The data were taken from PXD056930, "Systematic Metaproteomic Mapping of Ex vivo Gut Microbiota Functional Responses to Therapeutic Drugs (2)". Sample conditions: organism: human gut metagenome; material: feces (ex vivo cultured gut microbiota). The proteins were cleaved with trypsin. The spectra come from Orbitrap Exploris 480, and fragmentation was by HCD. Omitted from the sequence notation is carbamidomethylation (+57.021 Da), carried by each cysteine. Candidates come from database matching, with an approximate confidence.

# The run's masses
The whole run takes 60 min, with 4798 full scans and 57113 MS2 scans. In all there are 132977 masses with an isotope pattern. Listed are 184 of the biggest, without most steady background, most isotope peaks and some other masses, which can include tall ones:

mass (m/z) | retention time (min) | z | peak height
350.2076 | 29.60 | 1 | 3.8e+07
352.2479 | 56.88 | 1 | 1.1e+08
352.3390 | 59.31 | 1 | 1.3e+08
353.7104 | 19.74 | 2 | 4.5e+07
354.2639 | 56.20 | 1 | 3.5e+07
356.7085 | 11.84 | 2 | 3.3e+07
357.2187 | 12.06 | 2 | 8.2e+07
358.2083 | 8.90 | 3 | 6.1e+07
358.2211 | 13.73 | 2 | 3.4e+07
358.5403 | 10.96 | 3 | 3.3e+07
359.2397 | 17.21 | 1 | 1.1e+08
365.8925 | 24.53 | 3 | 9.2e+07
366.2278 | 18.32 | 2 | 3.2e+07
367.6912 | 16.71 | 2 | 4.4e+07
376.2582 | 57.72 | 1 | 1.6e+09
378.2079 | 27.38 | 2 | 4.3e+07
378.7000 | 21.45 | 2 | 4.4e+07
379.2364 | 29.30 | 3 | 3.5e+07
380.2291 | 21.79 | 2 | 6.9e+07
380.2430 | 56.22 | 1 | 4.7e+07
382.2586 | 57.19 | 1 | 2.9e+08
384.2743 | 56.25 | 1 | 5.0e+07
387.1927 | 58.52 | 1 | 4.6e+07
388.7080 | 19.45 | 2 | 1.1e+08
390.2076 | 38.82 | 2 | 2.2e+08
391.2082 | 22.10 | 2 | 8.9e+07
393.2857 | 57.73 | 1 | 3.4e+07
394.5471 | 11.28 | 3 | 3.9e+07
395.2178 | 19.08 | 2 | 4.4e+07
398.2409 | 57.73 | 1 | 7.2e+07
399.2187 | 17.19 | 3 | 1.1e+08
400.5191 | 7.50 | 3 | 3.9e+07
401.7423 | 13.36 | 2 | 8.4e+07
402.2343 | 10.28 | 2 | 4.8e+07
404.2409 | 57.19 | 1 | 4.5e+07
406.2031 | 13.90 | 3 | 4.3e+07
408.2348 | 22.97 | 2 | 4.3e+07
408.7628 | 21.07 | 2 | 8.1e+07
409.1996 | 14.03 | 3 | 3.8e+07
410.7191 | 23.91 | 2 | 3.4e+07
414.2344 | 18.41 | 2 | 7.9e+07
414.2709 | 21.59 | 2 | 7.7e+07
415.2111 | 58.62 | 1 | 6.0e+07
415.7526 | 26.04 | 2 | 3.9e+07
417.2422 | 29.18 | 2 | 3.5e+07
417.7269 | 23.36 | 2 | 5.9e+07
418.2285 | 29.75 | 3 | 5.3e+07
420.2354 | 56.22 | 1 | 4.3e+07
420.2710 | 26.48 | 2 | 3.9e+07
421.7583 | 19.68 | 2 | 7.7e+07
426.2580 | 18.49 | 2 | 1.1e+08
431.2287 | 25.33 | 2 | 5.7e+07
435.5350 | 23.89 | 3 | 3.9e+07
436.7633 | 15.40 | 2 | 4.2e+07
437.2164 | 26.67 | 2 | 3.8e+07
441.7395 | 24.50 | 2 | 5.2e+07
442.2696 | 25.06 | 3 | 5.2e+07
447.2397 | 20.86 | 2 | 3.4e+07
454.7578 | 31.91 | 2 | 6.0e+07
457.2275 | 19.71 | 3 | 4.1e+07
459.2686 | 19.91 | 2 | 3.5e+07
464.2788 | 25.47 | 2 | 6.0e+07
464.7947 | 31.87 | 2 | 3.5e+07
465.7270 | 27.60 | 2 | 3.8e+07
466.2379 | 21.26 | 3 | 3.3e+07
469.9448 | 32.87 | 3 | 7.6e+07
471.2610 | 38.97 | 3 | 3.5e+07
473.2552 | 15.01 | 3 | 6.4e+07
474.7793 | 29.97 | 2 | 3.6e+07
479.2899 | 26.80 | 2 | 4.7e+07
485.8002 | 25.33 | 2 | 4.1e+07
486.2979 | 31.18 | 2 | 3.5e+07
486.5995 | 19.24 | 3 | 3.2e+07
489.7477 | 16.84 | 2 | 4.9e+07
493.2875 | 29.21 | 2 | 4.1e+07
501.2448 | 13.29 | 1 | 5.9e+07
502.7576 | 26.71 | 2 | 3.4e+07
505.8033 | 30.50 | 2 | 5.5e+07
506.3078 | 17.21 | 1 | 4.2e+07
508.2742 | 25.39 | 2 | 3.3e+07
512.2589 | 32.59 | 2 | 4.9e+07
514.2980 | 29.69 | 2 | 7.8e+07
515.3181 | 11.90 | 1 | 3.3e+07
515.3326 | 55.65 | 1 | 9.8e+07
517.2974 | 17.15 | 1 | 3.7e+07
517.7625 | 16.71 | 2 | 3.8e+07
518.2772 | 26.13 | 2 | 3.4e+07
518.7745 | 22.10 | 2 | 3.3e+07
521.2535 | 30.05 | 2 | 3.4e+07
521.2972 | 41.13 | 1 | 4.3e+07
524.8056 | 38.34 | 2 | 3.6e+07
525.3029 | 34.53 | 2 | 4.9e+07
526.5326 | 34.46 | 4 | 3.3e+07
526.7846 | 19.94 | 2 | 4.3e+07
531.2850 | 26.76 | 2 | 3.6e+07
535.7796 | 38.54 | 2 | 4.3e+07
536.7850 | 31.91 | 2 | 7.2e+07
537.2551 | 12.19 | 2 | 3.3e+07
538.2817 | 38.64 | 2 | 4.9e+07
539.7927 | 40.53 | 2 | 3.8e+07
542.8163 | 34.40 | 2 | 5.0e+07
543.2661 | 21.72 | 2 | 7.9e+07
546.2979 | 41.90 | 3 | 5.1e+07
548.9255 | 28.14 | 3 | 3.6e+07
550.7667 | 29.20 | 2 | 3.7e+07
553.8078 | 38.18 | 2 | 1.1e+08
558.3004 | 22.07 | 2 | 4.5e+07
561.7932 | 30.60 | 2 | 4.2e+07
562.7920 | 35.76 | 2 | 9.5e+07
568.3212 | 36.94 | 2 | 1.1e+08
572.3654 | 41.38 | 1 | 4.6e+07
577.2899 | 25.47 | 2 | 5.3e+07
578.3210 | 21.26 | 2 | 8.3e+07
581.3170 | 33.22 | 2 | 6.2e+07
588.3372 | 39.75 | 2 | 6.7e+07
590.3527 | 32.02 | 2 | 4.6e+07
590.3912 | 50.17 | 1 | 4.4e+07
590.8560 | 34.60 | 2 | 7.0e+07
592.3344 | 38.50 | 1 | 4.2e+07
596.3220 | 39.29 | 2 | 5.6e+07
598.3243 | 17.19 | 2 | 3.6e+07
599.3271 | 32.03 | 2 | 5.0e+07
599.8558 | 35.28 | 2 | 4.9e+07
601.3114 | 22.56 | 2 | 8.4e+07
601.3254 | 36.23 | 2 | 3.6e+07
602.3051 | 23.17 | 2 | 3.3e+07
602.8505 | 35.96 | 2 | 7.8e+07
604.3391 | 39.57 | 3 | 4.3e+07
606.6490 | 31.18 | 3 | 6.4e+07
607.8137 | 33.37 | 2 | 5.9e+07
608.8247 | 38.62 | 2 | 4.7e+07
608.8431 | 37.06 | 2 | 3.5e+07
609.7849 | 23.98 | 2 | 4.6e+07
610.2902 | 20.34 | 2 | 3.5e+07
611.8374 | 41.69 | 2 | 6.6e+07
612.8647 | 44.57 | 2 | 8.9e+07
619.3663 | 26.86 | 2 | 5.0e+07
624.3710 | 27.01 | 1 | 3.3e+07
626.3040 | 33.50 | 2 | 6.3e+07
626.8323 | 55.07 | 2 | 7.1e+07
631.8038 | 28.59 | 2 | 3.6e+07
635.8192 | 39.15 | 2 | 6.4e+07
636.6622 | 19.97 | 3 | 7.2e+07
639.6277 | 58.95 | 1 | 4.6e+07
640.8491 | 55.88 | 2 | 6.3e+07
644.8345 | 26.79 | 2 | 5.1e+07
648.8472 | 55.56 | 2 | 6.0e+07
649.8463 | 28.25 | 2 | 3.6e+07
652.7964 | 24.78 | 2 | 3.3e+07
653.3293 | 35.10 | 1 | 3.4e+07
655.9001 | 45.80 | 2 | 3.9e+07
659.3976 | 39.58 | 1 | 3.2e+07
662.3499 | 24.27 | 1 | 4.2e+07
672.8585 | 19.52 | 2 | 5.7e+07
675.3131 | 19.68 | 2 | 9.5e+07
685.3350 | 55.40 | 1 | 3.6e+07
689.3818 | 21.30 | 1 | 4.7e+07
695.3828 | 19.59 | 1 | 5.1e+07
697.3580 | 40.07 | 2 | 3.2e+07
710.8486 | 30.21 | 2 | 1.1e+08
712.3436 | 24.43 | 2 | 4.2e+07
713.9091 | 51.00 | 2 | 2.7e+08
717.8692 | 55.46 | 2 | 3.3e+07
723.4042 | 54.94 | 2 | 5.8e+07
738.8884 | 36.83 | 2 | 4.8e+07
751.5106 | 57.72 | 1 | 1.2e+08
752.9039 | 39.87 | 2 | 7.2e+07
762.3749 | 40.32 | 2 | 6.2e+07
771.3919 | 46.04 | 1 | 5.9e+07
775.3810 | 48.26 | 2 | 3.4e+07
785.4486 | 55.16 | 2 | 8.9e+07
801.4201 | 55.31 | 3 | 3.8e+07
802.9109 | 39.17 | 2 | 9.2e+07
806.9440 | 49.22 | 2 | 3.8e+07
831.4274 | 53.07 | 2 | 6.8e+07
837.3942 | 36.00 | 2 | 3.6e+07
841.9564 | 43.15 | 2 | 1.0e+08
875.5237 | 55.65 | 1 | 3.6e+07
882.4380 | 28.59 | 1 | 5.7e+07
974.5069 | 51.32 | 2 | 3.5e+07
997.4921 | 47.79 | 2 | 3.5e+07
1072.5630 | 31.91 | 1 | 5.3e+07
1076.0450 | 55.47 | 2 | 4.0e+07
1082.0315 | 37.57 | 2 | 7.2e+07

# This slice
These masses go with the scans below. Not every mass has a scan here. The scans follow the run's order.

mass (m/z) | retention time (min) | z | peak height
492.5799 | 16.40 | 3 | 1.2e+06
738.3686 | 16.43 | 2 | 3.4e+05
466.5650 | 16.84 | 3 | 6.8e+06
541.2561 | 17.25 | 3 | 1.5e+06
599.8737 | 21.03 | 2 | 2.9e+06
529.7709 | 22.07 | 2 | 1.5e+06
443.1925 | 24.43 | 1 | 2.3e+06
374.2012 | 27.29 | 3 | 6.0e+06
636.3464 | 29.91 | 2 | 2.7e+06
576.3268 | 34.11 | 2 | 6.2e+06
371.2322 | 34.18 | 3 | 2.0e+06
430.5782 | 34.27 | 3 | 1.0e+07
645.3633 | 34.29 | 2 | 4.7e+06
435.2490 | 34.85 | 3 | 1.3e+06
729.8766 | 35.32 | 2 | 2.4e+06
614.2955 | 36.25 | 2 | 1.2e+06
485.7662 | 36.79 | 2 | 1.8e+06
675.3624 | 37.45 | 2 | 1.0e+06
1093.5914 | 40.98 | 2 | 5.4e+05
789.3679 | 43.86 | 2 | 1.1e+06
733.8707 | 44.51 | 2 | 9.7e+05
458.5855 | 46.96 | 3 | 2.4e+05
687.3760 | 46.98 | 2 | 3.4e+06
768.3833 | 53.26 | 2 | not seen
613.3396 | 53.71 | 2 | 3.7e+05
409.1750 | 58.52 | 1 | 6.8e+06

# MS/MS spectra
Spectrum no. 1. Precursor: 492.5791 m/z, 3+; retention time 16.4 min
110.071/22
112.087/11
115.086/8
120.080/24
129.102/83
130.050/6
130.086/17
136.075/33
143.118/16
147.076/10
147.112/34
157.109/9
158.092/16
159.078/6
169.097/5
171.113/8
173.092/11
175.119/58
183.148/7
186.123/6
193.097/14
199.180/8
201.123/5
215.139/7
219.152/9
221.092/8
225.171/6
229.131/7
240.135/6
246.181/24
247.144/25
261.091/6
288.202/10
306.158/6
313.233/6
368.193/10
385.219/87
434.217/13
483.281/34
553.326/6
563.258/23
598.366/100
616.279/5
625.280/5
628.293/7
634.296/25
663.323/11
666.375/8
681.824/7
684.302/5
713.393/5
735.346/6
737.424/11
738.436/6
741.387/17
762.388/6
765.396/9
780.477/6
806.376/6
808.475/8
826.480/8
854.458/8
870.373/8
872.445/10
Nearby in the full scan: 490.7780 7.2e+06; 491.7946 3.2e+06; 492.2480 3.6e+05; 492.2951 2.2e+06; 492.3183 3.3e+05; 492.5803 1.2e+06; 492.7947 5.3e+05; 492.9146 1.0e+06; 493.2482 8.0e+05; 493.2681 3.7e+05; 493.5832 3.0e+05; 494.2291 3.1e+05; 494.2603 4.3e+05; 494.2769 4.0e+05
Match: LLRENDTAEQMR
Posterior probability: 0.99
Labelled peaks: R-NH3 immonium (112.087); y1-H2O (157.109); y1-NH3 (158.092); y1 (175.119); a2 (199.180); y2 (306.158); y3 (434.217); y4 (563.258); y5-H2O (616.279); y10^2 (625.280); y5 (634.296); y11^2 (681.824); a6 (713.393); y6 (735.346); b6 (741.387)

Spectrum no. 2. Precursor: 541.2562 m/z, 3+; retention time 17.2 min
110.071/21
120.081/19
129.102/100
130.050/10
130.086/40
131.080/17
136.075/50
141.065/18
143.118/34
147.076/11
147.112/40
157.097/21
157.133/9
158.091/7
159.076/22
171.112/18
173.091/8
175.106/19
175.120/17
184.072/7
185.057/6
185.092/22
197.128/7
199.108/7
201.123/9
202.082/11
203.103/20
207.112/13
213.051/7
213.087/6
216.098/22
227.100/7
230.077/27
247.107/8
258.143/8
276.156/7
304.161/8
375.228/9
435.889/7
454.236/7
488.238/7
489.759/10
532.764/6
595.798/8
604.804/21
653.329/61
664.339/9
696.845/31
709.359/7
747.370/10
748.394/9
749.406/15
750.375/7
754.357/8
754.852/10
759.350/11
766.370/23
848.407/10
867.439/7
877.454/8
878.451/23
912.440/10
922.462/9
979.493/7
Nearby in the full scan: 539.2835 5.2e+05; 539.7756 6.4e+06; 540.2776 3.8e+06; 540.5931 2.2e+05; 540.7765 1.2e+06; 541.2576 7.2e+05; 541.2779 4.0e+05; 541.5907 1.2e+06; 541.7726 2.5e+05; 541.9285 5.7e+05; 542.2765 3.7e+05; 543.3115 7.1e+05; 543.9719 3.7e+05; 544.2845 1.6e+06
Match: NDSPETASRPFSASR
Posterior probability: 0.98
Labelled peaks: F immonium (120.081); y1-NH3 (158.091); y1 (175.120); a2 (202.082); b2-NH3 (213.051); b2 (230.077); y12^3 (435.889); y8^2 (454.236); y9^2 (489.759); y11-H2O^2 (595.798); y11^2 (604.804); y12^2 (653.329); y6 (664.339); y13^2 (696.845); y14^2 (754.357)

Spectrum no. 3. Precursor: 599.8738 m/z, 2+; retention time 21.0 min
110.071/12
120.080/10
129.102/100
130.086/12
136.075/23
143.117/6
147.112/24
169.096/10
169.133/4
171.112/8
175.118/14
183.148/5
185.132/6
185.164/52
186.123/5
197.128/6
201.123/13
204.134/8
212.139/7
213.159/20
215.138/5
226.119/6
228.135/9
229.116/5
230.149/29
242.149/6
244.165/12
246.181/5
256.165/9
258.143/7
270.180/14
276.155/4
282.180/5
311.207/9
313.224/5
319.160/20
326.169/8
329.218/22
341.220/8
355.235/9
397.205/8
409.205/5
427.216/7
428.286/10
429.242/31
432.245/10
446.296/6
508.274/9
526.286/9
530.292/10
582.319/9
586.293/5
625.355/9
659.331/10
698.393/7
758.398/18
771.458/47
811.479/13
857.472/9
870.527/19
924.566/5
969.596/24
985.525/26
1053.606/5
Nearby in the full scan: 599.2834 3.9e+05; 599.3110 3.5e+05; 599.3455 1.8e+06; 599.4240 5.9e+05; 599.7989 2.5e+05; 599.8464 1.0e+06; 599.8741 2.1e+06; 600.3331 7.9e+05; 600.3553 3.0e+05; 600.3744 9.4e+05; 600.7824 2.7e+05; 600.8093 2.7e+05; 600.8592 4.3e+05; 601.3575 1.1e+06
Match: TKVVPVETVVK
Posterior probability: 0.98
Labelled peaks: y1-H2O (129.102); y1-NH3 (130.086); y1 (147.112); b2-H2O (212.139); b2 (230.149); y2 (246.181); b3-H2O (311.207); int. PVE (326.169); b3 (329.218); int. PVET (427.216); b4 (428.286); y4 (446.296); int. PVETV (526.286); int. PVETVV (625.355); y7 (771.458); y8 (870.527); y9 (969.596)

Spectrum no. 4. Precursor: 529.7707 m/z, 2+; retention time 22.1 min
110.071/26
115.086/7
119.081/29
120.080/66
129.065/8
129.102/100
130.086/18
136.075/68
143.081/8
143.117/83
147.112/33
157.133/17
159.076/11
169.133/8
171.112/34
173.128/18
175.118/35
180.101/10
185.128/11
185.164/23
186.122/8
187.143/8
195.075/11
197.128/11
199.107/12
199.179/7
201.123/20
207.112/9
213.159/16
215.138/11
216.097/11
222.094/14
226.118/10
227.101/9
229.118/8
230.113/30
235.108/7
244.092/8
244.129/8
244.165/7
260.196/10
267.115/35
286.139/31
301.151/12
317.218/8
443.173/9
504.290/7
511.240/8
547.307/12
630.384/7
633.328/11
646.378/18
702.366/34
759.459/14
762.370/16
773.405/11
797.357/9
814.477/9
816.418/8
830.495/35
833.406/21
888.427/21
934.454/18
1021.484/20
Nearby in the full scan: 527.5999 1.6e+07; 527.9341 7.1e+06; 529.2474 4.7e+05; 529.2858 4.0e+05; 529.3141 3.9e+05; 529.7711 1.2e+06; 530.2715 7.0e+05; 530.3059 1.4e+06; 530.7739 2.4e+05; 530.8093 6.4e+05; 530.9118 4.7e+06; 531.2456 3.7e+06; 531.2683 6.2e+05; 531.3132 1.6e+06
Match: GLDAPESELK
Posterior probability: 0.99
Labelled peaks: y1-H2O (129.102); y1-NH3 (130.086); a2 (143.117); y1 (147.112); b2 (171.112); y2 (260.196); b3 (286.139); int. PESE (443.173); y6 (702.366); y7 (773.405); y8 (888.427)

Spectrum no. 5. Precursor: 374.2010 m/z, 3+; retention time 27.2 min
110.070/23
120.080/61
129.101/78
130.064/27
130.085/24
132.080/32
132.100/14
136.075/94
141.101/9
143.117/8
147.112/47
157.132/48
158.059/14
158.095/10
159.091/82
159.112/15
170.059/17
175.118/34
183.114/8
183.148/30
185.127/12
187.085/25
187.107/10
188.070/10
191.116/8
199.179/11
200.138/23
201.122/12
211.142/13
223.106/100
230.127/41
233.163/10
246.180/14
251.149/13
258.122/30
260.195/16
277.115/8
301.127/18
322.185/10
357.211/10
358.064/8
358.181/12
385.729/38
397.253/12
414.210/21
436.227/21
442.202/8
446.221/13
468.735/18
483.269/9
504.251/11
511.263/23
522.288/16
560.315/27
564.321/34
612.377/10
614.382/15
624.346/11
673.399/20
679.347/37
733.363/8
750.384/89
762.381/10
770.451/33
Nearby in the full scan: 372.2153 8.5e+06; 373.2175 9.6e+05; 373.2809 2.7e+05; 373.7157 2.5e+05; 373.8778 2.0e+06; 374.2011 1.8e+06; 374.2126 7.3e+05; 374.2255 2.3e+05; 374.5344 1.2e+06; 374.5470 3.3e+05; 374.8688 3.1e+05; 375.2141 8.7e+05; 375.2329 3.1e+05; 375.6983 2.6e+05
Match: LAWADKNFR
Posterior probability: 0.99
Labelled peaks: F immonium (120.080); a2 (157.132); W immonium (159.091); y1 (175.118); b2 (185.127); y2 (322.185); y3 (436.227); y7^2 (468.735); y8^2 (504.251); y4 (564.321); y5 (679.347); y6-NH3 (733.363); y6 (750.384)

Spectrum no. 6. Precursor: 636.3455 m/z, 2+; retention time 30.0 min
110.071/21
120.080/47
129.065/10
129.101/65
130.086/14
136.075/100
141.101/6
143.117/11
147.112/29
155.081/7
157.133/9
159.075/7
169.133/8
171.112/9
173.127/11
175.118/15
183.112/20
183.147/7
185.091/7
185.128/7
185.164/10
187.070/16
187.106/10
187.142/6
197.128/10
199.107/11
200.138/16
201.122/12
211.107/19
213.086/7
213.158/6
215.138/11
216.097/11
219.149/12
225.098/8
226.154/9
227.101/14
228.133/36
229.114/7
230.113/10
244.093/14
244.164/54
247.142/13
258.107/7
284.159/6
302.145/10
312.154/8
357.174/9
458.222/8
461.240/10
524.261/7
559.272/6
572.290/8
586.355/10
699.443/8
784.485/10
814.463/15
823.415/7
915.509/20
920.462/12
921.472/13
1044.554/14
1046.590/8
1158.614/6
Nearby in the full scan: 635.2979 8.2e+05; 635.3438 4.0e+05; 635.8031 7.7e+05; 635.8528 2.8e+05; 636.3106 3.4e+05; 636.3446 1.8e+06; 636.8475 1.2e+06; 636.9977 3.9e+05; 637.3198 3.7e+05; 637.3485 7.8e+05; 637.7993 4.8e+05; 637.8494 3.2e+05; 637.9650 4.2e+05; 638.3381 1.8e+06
Match: LNETDLTQIPK
Posterior probability: 0.99
Labelled peaks: y1-H2O (129.101); y1-NH3 (130.086); y1 (147.112); a2 (200.138); b2-NH3 (211.107); y2-H2O (226.154); b2 (228.133); y2 (244.164); b3 (357.174); b4 (458.222); y5 (586.355); y7 (814.463); y8 (915.509); y9 (1044.554)

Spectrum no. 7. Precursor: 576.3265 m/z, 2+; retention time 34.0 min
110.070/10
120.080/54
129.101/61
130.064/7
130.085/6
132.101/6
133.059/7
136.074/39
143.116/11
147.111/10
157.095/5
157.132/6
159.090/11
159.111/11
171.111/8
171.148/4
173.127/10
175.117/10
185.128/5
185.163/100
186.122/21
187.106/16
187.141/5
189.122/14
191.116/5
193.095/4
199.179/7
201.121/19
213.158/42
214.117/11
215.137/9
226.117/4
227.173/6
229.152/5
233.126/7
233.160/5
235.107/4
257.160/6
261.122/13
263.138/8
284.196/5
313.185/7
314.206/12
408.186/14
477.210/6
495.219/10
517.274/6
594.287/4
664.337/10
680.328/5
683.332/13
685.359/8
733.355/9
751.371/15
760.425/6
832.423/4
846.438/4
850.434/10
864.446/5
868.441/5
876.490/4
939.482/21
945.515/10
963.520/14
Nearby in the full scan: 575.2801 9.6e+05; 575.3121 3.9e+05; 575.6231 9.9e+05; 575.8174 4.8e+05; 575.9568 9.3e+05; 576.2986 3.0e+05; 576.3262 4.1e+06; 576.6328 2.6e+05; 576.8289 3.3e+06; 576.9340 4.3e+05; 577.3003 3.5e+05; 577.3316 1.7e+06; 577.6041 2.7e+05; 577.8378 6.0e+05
Match: VLAGKPYFSVA
Posterior probability: 0.99
Labelled peaks: F immonium (120.080); Y immonium (136.074); int. LA-CO (157.132); int. SV-CO (159.111); y2-H2O (171.111); int. LA (185.128); a2 (185.163); int. GK (186.122); int. SV (187.106); y2 (189.122); b2 (213.158); int. PY-CO (233.126); int. FS (235.107); int. AGK (257.160); int. PY (261.122); b3 (284.196); int. PYF (408.186); int. PYFS (495.219); int. PYFSV (594.287); y6 (683.332); y8-H2O (850.434); y8 (868.441); b8 (876.490); y9 (939.482); b9-H2O (945.515); b9 (963.520)

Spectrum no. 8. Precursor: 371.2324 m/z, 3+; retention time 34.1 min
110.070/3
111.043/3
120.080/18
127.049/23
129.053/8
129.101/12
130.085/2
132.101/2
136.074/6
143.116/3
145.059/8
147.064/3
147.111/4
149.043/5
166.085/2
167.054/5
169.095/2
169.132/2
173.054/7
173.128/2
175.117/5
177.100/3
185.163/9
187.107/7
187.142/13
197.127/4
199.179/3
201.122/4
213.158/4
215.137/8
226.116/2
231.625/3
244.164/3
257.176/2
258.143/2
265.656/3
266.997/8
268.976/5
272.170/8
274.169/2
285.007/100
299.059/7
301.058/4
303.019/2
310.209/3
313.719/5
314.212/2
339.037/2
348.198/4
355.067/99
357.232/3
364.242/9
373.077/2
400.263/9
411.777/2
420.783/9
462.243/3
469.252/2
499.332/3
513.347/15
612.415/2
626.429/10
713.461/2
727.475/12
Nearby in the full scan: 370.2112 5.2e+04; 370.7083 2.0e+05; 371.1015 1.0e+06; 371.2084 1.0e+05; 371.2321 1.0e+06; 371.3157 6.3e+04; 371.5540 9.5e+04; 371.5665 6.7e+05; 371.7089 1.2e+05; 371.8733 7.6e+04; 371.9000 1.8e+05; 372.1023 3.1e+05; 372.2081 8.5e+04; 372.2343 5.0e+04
Match: GDILTLVKPR
Posterior probability: 0.90
Labelled peaks: a2 (145.059); b2 (173.054); y1 (175.117); a3 (258.143); y2 (272.170); y6^2 (357.232); y3 (400.263); y4 (499.332); y5 (612.415); y6 (713.461)

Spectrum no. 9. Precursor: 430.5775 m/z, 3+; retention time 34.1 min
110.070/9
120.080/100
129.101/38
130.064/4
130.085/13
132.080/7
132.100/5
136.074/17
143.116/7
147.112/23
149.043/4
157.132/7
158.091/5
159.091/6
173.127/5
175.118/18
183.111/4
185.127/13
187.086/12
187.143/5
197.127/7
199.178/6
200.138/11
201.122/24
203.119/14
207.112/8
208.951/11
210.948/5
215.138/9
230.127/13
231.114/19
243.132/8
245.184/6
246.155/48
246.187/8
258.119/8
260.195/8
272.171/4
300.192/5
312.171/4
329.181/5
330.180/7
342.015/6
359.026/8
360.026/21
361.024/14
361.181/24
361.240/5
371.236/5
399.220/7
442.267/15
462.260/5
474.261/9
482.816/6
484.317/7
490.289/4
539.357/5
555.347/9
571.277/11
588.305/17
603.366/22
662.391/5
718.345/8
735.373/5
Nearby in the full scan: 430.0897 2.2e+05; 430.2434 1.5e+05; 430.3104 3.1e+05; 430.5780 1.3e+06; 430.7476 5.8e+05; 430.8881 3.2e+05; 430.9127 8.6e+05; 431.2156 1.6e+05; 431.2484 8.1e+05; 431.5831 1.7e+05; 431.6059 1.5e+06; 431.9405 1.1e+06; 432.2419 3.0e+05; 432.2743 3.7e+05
Match: AKEILFNIDAR
Posterior probability: 0.99
Labelled peaks: F immonium (120.080); y1-NH3 (158.091); y1 (175.118); b2-NH3 (183.111); b2 (200.138); y2 (246.155); b3 (329.181); y3 (361.181); b4 (442.267); y4 (474.261); b5 (555.347); y5-NH3 (571.277); y5 (588.305); y6-NH3 (718.345); y6 (735.373)

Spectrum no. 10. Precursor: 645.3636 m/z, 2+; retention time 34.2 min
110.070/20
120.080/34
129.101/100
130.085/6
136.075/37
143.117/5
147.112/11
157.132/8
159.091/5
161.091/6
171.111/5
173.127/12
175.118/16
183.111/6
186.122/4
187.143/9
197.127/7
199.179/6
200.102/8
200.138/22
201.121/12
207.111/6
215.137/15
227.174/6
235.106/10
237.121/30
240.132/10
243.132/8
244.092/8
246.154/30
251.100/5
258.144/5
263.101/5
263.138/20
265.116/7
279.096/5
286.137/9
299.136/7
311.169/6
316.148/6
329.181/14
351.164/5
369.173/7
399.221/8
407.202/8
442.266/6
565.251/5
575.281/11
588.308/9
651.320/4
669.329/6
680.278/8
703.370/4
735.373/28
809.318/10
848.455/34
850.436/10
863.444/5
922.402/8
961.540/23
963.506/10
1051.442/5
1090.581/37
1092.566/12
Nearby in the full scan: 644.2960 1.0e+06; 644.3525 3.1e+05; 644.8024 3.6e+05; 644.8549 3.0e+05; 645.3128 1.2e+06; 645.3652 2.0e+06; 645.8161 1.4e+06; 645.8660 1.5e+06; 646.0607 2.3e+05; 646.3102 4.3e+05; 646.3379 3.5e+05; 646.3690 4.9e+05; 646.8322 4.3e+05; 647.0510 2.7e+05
Same neutral mass as scan 9, at another charge and at about the same time. Shared peaks include that scan's b2, b3, b4, y1, y2, y5 and y6.
Match: AKEILFNIDAR
Posterior probability: 0.99
Labelled peaks: F immonium (120.080); y1 (175.118); b2-NH3 (183.111); b2 (200.138); y2 (246.154); b3-H2O (311.169); b3 (329.181); b4 (442.266); y5 (588.308); y6 (735.373); y7 (848.455); y8 (961.540); y9 (1090.581)

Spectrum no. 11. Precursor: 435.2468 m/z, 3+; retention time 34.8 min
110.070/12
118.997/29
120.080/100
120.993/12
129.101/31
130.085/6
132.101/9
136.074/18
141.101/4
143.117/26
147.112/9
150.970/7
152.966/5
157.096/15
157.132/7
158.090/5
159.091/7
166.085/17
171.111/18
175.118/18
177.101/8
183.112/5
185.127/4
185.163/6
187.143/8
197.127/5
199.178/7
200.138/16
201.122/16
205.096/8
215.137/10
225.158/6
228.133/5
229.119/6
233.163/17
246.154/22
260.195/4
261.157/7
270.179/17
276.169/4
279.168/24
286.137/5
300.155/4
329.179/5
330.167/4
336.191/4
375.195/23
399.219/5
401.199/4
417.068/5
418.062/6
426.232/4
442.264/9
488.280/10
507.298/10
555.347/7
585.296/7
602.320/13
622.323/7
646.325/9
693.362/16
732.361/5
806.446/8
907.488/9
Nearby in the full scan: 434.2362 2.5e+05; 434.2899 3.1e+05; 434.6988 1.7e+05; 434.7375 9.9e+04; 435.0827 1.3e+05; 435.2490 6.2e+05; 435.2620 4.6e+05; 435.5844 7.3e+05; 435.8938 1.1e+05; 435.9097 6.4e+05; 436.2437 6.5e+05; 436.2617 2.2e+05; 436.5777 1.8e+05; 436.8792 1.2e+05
Match: no peptide assigned

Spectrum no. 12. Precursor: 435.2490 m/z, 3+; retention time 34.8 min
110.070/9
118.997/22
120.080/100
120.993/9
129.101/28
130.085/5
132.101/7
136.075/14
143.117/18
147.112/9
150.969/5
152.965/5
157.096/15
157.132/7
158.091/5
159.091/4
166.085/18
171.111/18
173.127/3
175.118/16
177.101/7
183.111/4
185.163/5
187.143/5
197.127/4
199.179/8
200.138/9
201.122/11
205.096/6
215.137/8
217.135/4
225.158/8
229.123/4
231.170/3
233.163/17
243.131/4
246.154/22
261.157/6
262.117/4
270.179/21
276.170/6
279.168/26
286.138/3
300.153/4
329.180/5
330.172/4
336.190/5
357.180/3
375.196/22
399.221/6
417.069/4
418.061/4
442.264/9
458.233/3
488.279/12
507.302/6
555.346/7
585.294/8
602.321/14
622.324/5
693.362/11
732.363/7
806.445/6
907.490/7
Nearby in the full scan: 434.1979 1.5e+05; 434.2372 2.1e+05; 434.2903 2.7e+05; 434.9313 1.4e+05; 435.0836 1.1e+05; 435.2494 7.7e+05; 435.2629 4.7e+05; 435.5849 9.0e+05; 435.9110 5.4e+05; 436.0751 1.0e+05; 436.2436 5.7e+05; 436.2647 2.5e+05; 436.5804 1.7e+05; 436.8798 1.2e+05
Match: no peptide assigned

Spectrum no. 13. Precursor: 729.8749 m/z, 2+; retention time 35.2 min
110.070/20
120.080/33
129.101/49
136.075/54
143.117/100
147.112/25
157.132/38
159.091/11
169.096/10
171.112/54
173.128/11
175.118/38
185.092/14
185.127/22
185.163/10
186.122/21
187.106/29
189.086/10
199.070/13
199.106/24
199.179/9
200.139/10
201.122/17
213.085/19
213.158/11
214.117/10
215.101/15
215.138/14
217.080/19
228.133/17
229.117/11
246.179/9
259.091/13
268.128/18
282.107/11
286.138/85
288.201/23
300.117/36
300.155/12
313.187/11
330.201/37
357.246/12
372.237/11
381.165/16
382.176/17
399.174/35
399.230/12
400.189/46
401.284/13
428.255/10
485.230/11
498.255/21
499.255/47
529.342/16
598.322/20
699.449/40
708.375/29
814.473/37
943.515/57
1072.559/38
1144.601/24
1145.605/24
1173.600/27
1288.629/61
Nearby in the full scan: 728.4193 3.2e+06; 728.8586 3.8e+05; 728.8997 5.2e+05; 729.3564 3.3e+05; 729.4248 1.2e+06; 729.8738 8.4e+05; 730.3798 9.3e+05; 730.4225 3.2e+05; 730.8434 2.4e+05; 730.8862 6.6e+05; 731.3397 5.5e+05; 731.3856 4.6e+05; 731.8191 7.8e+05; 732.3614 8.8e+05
Match: AVDTEEDGLQLIR
Posterior probability: 0.99
Labelled peaks: a2 (143.117); b2 (171.112); y1 (175.118); b3-H2O (268.128); b3 (286.138); y2 (288.201); y7-NH3^2 (399.230); y3 (401.284); y4 (529.342); y6 (699.449); y7 (814.473); y8 (943.515); y9 (1072.559); y10 (1173.600); y11 (1288.629)

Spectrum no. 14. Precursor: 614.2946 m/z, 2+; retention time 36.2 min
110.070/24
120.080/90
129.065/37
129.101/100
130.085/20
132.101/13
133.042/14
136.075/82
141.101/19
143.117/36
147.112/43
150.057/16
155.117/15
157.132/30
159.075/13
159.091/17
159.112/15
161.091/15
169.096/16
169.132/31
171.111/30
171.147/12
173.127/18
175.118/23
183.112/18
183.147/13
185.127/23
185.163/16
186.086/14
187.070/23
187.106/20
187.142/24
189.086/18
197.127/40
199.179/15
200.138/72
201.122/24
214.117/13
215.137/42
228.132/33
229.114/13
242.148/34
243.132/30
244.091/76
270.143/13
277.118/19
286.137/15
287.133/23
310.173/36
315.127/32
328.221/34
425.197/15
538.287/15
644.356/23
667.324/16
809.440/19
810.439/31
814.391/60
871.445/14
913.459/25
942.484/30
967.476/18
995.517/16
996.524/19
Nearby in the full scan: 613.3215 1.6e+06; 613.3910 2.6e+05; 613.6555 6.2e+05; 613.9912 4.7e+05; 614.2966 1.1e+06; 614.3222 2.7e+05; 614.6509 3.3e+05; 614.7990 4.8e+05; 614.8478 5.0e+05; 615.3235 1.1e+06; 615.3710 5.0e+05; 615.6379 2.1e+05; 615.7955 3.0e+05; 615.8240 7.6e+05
Match: AGDAVFELDYK
Posterior probability: 0.99
Labelled peaks: F immonium (120.080); b2 (129.065); y1-H2O (129.101); y1-NH3 (130.085); Y immonium (136.075); y1 (147.112); b3 (244.091); int. DAV (286.137); a4 (287.133); y2 (310.173); b4 (315.127); y3 (425.197); y4 (538.287); y5 (667.324); y6 (814.391); y7 (913.459); y8-NH3 (967.476)

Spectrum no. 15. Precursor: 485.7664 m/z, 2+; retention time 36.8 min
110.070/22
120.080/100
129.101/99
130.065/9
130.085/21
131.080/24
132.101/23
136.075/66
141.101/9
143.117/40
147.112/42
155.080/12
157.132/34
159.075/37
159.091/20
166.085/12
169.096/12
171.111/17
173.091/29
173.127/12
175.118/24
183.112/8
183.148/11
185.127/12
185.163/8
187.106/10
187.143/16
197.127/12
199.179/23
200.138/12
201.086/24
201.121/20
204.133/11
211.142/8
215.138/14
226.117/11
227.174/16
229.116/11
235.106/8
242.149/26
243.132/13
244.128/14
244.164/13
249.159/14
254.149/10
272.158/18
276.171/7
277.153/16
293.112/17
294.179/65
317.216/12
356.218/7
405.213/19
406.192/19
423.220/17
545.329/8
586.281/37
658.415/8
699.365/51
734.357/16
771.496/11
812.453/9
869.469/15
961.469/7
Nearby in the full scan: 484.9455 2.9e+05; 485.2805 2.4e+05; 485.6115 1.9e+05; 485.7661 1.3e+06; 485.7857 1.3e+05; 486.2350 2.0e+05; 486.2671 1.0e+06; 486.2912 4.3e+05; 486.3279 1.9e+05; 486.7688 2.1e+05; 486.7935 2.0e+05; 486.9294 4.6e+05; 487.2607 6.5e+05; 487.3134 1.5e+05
Match: TGILYEFK
Posterior probability: 0.99
Labelled peaks: F immonium (120.080); y1-H2O (129.101); y1-NH3 (130.085); a2 (131.080); Y immonium (136.075); int. GI-CO (143.117); y1 (147.112); b2 (159.075); int. GI (171.111); int. IL-CO (199.179); int. IL (227.174); a3 (244.164); b3-H2O (254.149); b3 (272.158); y2-NH3 (277.153); int. YE (293.112); y2 (294.179); y3-H2O (405.213); y3-NH3 (406.192); y3 (423.220); y4 (586.281); y5 (699.365); y6 (812.453); y7 (869.469)

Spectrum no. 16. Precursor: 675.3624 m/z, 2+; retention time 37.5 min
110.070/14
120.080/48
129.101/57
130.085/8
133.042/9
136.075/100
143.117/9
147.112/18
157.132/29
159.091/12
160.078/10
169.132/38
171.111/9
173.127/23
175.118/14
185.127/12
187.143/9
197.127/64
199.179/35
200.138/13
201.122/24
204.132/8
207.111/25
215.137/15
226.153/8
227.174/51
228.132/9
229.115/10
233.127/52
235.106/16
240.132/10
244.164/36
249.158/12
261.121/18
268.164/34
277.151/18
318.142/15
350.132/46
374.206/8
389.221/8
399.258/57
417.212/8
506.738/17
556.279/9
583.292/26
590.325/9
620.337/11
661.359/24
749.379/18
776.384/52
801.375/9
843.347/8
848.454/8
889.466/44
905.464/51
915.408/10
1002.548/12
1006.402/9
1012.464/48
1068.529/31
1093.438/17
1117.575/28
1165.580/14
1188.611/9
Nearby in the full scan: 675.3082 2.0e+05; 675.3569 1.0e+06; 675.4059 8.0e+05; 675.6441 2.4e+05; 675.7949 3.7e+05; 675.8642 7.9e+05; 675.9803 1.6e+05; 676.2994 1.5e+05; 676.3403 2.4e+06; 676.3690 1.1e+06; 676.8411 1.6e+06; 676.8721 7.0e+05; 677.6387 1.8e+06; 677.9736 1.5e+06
Match: ALPYGVEGFATPK
Posterior probability: 0.99
Labelled peaks: F immonium (120.080); y1-H2O (129.101); y1-NH3 (130.085); Y immonium (136.075); y1 (147.112); a2 (157.132); b2 (185.127); y2-H2O (226.153); y2 (244.164); int. PYG (318.142); int. LPY (374.206); int. PYGV (417.212); y11^2 (583.292); y6 (620.337); y7 (749.379); y9 (905.464); y10 (1068.529); y11 (1165.580)

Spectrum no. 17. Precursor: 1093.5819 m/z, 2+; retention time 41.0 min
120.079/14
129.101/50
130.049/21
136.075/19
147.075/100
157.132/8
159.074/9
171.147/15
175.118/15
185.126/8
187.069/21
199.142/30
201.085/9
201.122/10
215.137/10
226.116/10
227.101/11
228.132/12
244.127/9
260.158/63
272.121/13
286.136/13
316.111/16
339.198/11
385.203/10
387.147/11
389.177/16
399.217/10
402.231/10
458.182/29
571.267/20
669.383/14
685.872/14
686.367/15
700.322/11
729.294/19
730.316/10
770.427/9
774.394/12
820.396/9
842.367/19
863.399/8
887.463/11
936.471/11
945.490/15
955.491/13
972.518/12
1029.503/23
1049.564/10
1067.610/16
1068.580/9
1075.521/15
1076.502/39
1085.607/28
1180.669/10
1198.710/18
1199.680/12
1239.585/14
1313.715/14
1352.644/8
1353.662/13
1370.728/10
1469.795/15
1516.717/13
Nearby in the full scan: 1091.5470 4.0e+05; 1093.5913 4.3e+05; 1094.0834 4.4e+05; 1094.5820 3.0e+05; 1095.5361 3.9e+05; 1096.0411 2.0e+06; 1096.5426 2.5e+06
Match: VVINKDTTTIIDGVGEEAAIQ
Posterior probability: 0.99
Labelled peaks: y1-NH3 (130.049); y1 (147.075); int. AI-CO (157.132); int. GE-CO (159.074); a2 (171.147); int. AI (185.126); int. GE (187.069); b2 (199.142); int. EA (201.085); int. TI (215.137); int. IN (228.132); int. KD (244.127); y2 (260.158); int. DGV (272.121); int. IDG (286.136); int. GEE (316.111); y4-NH3 (385.203); int. GEEA (387.147); int. IIDG (399.217); y4 (402.231); b6 (669.383); b13^2 (685.872); b13^2 13C (686.367); b7 (770.427); b9-NH3 (955.491); b9 (972.518); b10-H2O (1067.610); b10-NH3 (1068.580); b10 (1085.607); b11-H2O (1180.669); b11 (1198.710); b12 (1313.715); b13 (1370.728); b14 (1469.795)

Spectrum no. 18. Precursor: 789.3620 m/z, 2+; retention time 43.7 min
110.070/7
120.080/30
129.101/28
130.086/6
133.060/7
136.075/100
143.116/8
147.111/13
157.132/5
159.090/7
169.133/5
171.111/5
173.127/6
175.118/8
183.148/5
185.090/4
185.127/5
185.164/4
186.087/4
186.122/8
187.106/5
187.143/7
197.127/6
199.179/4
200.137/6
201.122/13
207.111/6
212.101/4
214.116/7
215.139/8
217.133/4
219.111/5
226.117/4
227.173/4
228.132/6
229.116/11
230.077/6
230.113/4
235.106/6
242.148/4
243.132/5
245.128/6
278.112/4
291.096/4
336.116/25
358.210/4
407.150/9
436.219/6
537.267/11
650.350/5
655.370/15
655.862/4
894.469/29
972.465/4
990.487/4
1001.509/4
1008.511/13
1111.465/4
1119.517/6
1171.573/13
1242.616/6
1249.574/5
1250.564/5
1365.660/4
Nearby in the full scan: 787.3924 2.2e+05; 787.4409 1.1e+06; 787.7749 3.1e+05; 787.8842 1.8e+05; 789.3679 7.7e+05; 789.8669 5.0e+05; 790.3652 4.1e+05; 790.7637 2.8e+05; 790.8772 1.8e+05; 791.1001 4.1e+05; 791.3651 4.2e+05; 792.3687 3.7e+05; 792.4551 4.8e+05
Match: DGYAYNPFITSAMK
Posterior probability: 0.90
Labelled peaks: F immonium (120.080); y1-H2O (129.101); y1-NH3 (130.086); Y immonium (136.075); y1 (147.111); int. IT-CO (187.143); int. IT-H2O (197.127); int. YA-CO (207.111); int. NP (212.101); int. IT (215.139); int. PF-CO (217.133); int. YA (235.106); int. PF (245.128); int. YN (278.112); b3 (336.116); int. PFI (358.210); b4 (407.150); y4 (436.219); y5 (537.267); y6 (650.350); y8 (894.469); y9 (1008.511); y10 (1171.573); y11 (1242.616)

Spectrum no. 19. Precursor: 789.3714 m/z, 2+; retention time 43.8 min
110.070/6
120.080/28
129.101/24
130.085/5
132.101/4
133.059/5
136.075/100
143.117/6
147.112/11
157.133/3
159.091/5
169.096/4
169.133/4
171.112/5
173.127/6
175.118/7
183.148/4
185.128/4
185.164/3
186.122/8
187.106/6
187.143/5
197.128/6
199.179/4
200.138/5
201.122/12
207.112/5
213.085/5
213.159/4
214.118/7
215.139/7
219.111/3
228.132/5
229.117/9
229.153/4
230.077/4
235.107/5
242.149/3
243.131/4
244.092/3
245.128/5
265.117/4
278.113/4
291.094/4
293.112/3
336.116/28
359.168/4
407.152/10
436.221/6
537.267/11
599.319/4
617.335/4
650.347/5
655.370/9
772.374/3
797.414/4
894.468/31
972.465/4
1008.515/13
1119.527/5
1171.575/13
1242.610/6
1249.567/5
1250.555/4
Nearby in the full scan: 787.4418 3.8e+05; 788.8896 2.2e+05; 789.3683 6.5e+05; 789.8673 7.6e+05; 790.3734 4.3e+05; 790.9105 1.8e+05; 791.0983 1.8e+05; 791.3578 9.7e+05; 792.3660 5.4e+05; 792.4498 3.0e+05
The same precursor as scan 18 and at about the same time. Shared peaks include scan 18's y1, y4, y5, y6, y8, y9, y10 and y11.
Match: DGYAYNPFITSAMK
Posterior probability: 0.99
Labelled peaks: F immonium (120.080); y1-H2O (129.101); y1-NH3 (130.085); Y immonium (136.075); y1 (147.112); int. IT-CO (187.143); int. IT-H2O (197.128); int. YA-CO (207.112); int. IT (215.139); int. YA (235.107); int. PF (245.128); int. YN (278.113); b3 (336.116); int. NPF (359.168); b4 (407.152); y4 (436.221); y5 (537.267); y6 (650.347); y7 (797.414); y8 (894.468); y9 (1008.515); y10 (1171.575); y11 (1242.610)

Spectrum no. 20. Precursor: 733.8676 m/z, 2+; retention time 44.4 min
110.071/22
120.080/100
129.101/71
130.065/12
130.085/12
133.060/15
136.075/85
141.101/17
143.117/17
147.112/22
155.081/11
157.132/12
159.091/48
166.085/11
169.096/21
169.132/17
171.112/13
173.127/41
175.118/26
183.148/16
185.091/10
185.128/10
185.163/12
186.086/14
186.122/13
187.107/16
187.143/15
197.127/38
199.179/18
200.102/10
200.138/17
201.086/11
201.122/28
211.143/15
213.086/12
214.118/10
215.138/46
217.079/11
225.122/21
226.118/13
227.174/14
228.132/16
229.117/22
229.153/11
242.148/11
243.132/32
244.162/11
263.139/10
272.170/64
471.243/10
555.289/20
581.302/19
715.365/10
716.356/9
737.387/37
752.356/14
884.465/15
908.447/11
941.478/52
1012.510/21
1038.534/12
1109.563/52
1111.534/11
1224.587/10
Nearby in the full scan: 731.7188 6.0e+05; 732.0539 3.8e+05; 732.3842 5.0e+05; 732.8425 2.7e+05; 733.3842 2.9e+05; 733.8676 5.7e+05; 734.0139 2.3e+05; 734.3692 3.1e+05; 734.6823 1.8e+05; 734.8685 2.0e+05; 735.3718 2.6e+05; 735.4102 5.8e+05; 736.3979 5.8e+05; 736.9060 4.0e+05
Match: ELDPAGFGVFTTGR
Posterior probability: 0.99
Labelled peaks: F immonium (120.080); y1 (175.118); a2 (215.138); b2-H2O (225.122); int. PAG (226.118); b2 (243.132); y9^2 (471.243); y11^2 (555.289); y5 (581.302); y7 (737.387); y8 (884.465); y9 (941.478); y10 (1012.510); y11 (1109.563); y12 (1224.587)

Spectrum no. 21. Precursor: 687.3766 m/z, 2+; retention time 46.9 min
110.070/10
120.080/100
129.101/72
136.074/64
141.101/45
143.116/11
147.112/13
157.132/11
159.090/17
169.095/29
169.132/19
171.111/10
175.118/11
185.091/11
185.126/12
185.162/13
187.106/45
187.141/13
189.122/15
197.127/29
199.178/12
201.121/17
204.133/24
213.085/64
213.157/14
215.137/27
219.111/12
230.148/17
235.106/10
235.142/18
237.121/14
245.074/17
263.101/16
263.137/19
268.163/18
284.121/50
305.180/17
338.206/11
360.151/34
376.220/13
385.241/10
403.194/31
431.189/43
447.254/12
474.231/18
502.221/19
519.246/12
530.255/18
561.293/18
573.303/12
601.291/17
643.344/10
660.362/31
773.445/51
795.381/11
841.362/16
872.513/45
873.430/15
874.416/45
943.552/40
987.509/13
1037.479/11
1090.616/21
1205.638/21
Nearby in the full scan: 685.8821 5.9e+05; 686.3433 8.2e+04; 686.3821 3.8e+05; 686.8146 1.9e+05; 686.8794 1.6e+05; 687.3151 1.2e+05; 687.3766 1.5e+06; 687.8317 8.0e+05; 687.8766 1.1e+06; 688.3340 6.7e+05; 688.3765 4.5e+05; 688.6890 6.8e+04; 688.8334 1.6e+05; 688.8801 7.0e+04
Match: APDFAVIVNAATKG
Posterior probability: 0.99
Labelled peaks: F immonium (120.080); a2 (141.101); int. AV-CO (143.116); b2 (169.095); int. AV (171.111); int. PD-CO (185.091); int. VI-CO (185.162); y2-NH3 (187.106); y2 (204.133); int. PD (213.085); int. VI (213.157); int. FA (219.111); int. TK (230.148); int. DF-CO (235.106); int. DF (263.101); b3 (284.121); y3 (305.180); int. PDF (360.151); y4 (376.220); a4 (403.194); b4 (431.189); y5 (447.254); a5 (474.231); b5 (502.221); int. PDFAV (530.255); y6 (561.293); b6 (601.291); int. PDFAVI (643.344); y7 (660.362); y8 (773.445); y9 (872.513); y10 (943.552); y11 (1090.616); y12 (1205.638)

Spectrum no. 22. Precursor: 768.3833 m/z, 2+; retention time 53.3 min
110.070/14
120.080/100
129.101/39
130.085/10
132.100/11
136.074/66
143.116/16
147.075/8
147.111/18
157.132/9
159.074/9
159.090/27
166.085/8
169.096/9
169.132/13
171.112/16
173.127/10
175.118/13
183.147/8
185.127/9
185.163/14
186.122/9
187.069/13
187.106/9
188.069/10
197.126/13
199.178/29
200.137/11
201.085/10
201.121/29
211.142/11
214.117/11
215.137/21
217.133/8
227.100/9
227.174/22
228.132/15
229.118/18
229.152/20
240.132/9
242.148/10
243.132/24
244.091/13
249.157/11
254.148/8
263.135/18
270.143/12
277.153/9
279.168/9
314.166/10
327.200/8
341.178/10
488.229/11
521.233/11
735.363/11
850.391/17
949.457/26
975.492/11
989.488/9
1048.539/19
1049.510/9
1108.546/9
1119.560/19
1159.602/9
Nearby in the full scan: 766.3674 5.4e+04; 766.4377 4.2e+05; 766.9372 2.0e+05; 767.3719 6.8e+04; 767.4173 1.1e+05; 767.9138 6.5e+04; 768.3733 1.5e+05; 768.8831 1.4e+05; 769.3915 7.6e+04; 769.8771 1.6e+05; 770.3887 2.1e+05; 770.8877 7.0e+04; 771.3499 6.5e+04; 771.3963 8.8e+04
Match: SSLEAVVDTLDQMK
Posterior probability: 0.99
Labelled peaks: y1-H2O (129.101); y1-NH3 (130.085); a2 (147.075); y1 (147.111); b3-H2O (270.143); b5 (488.229); y4 (521.233); y6 (735.363); y7 (850.391); y8 (949.457); y10 (1119.560)

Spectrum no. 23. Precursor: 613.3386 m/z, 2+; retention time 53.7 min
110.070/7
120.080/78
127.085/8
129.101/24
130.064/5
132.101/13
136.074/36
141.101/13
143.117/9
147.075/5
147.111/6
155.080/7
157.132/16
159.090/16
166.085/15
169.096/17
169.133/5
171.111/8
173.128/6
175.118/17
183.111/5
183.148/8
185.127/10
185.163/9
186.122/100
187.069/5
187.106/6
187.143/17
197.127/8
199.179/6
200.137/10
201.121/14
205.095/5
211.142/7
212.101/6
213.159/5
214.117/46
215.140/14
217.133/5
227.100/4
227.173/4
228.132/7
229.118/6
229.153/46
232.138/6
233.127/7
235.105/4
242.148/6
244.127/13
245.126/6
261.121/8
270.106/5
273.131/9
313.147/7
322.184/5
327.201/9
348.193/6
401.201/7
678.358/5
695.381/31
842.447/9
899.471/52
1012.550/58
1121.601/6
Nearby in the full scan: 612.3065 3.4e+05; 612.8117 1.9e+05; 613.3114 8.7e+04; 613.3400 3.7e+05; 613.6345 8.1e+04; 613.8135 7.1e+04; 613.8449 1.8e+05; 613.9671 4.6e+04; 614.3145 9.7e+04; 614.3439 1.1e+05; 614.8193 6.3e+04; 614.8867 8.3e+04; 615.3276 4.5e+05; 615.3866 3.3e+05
Match: NVIGFPYIFR
Posterior probability: 0.50
Other possibilities: NVLGFPYIFR 0.50
Leucine and isoleucine cannot be told apart here.
Labelled peaks under the best match: F immonium (120.080); Y immonium (136.074); int. IG-CO (143.117); int. IG (171.111); y1 (175.118); int. VI-CO (185.163); a2 (186.122); int. GF (205.095); int. VI (213.159); b2 (214.117); int. FP-CO (217.133); int. PY-CO (233.127); int. FP (245.126); int. PY (261.121); y2 (322.184); b3 (327.201); y5^2 (348.193); y5-NH3 (678.358); y5 (695.381); y6 (842.447); y7 (899.471); y8 (1012.550)

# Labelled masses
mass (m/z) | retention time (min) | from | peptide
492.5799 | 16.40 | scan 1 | LLRENDTAEQMR
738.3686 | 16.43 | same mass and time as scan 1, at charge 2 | LLRENDTAEQMR
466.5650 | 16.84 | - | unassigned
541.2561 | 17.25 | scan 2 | NDSPETASRPFSASR
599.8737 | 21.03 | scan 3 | TKVVPVETVVK
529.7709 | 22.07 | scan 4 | GLDAPESELK
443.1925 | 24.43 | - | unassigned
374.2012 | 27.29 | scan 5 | LAWADKNFR
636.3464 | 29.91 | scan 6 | LNETDLTQIPK
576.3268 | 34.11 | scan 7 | VLAGKPYFSVA
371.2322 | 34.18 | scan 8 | GDILTLVKPR
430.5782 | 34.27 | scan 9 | AKEILFNIDAR
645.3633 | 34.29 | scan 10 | AKEILFNIDAR
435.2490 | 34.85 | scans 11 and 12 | unassigned
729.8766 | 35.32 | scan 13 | AVDTEEDGLQLIR
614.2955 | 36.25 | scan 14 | AGDAVFELDYK
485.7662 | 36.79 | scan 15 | TGILYEFK
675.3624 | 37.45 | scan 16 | ALPYGVEGFATPK
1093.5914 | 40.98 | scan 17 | VVINKDTTTIIDGVGEEAAIQ
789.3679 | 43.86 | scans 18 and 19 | DGYAYNPFITSAMK
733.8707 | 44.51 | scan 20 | ELDPAGFGVFTTGR
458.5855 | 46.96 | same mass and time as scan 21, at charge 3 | APDFAVIVNAATKG
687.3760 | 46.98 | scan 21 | APDFAVIVNAATKG
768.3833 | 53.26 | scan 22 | SSLEAVVDTLDQMK
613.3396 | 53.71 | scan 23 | NVIGFPYIFR (I or L uncertain)
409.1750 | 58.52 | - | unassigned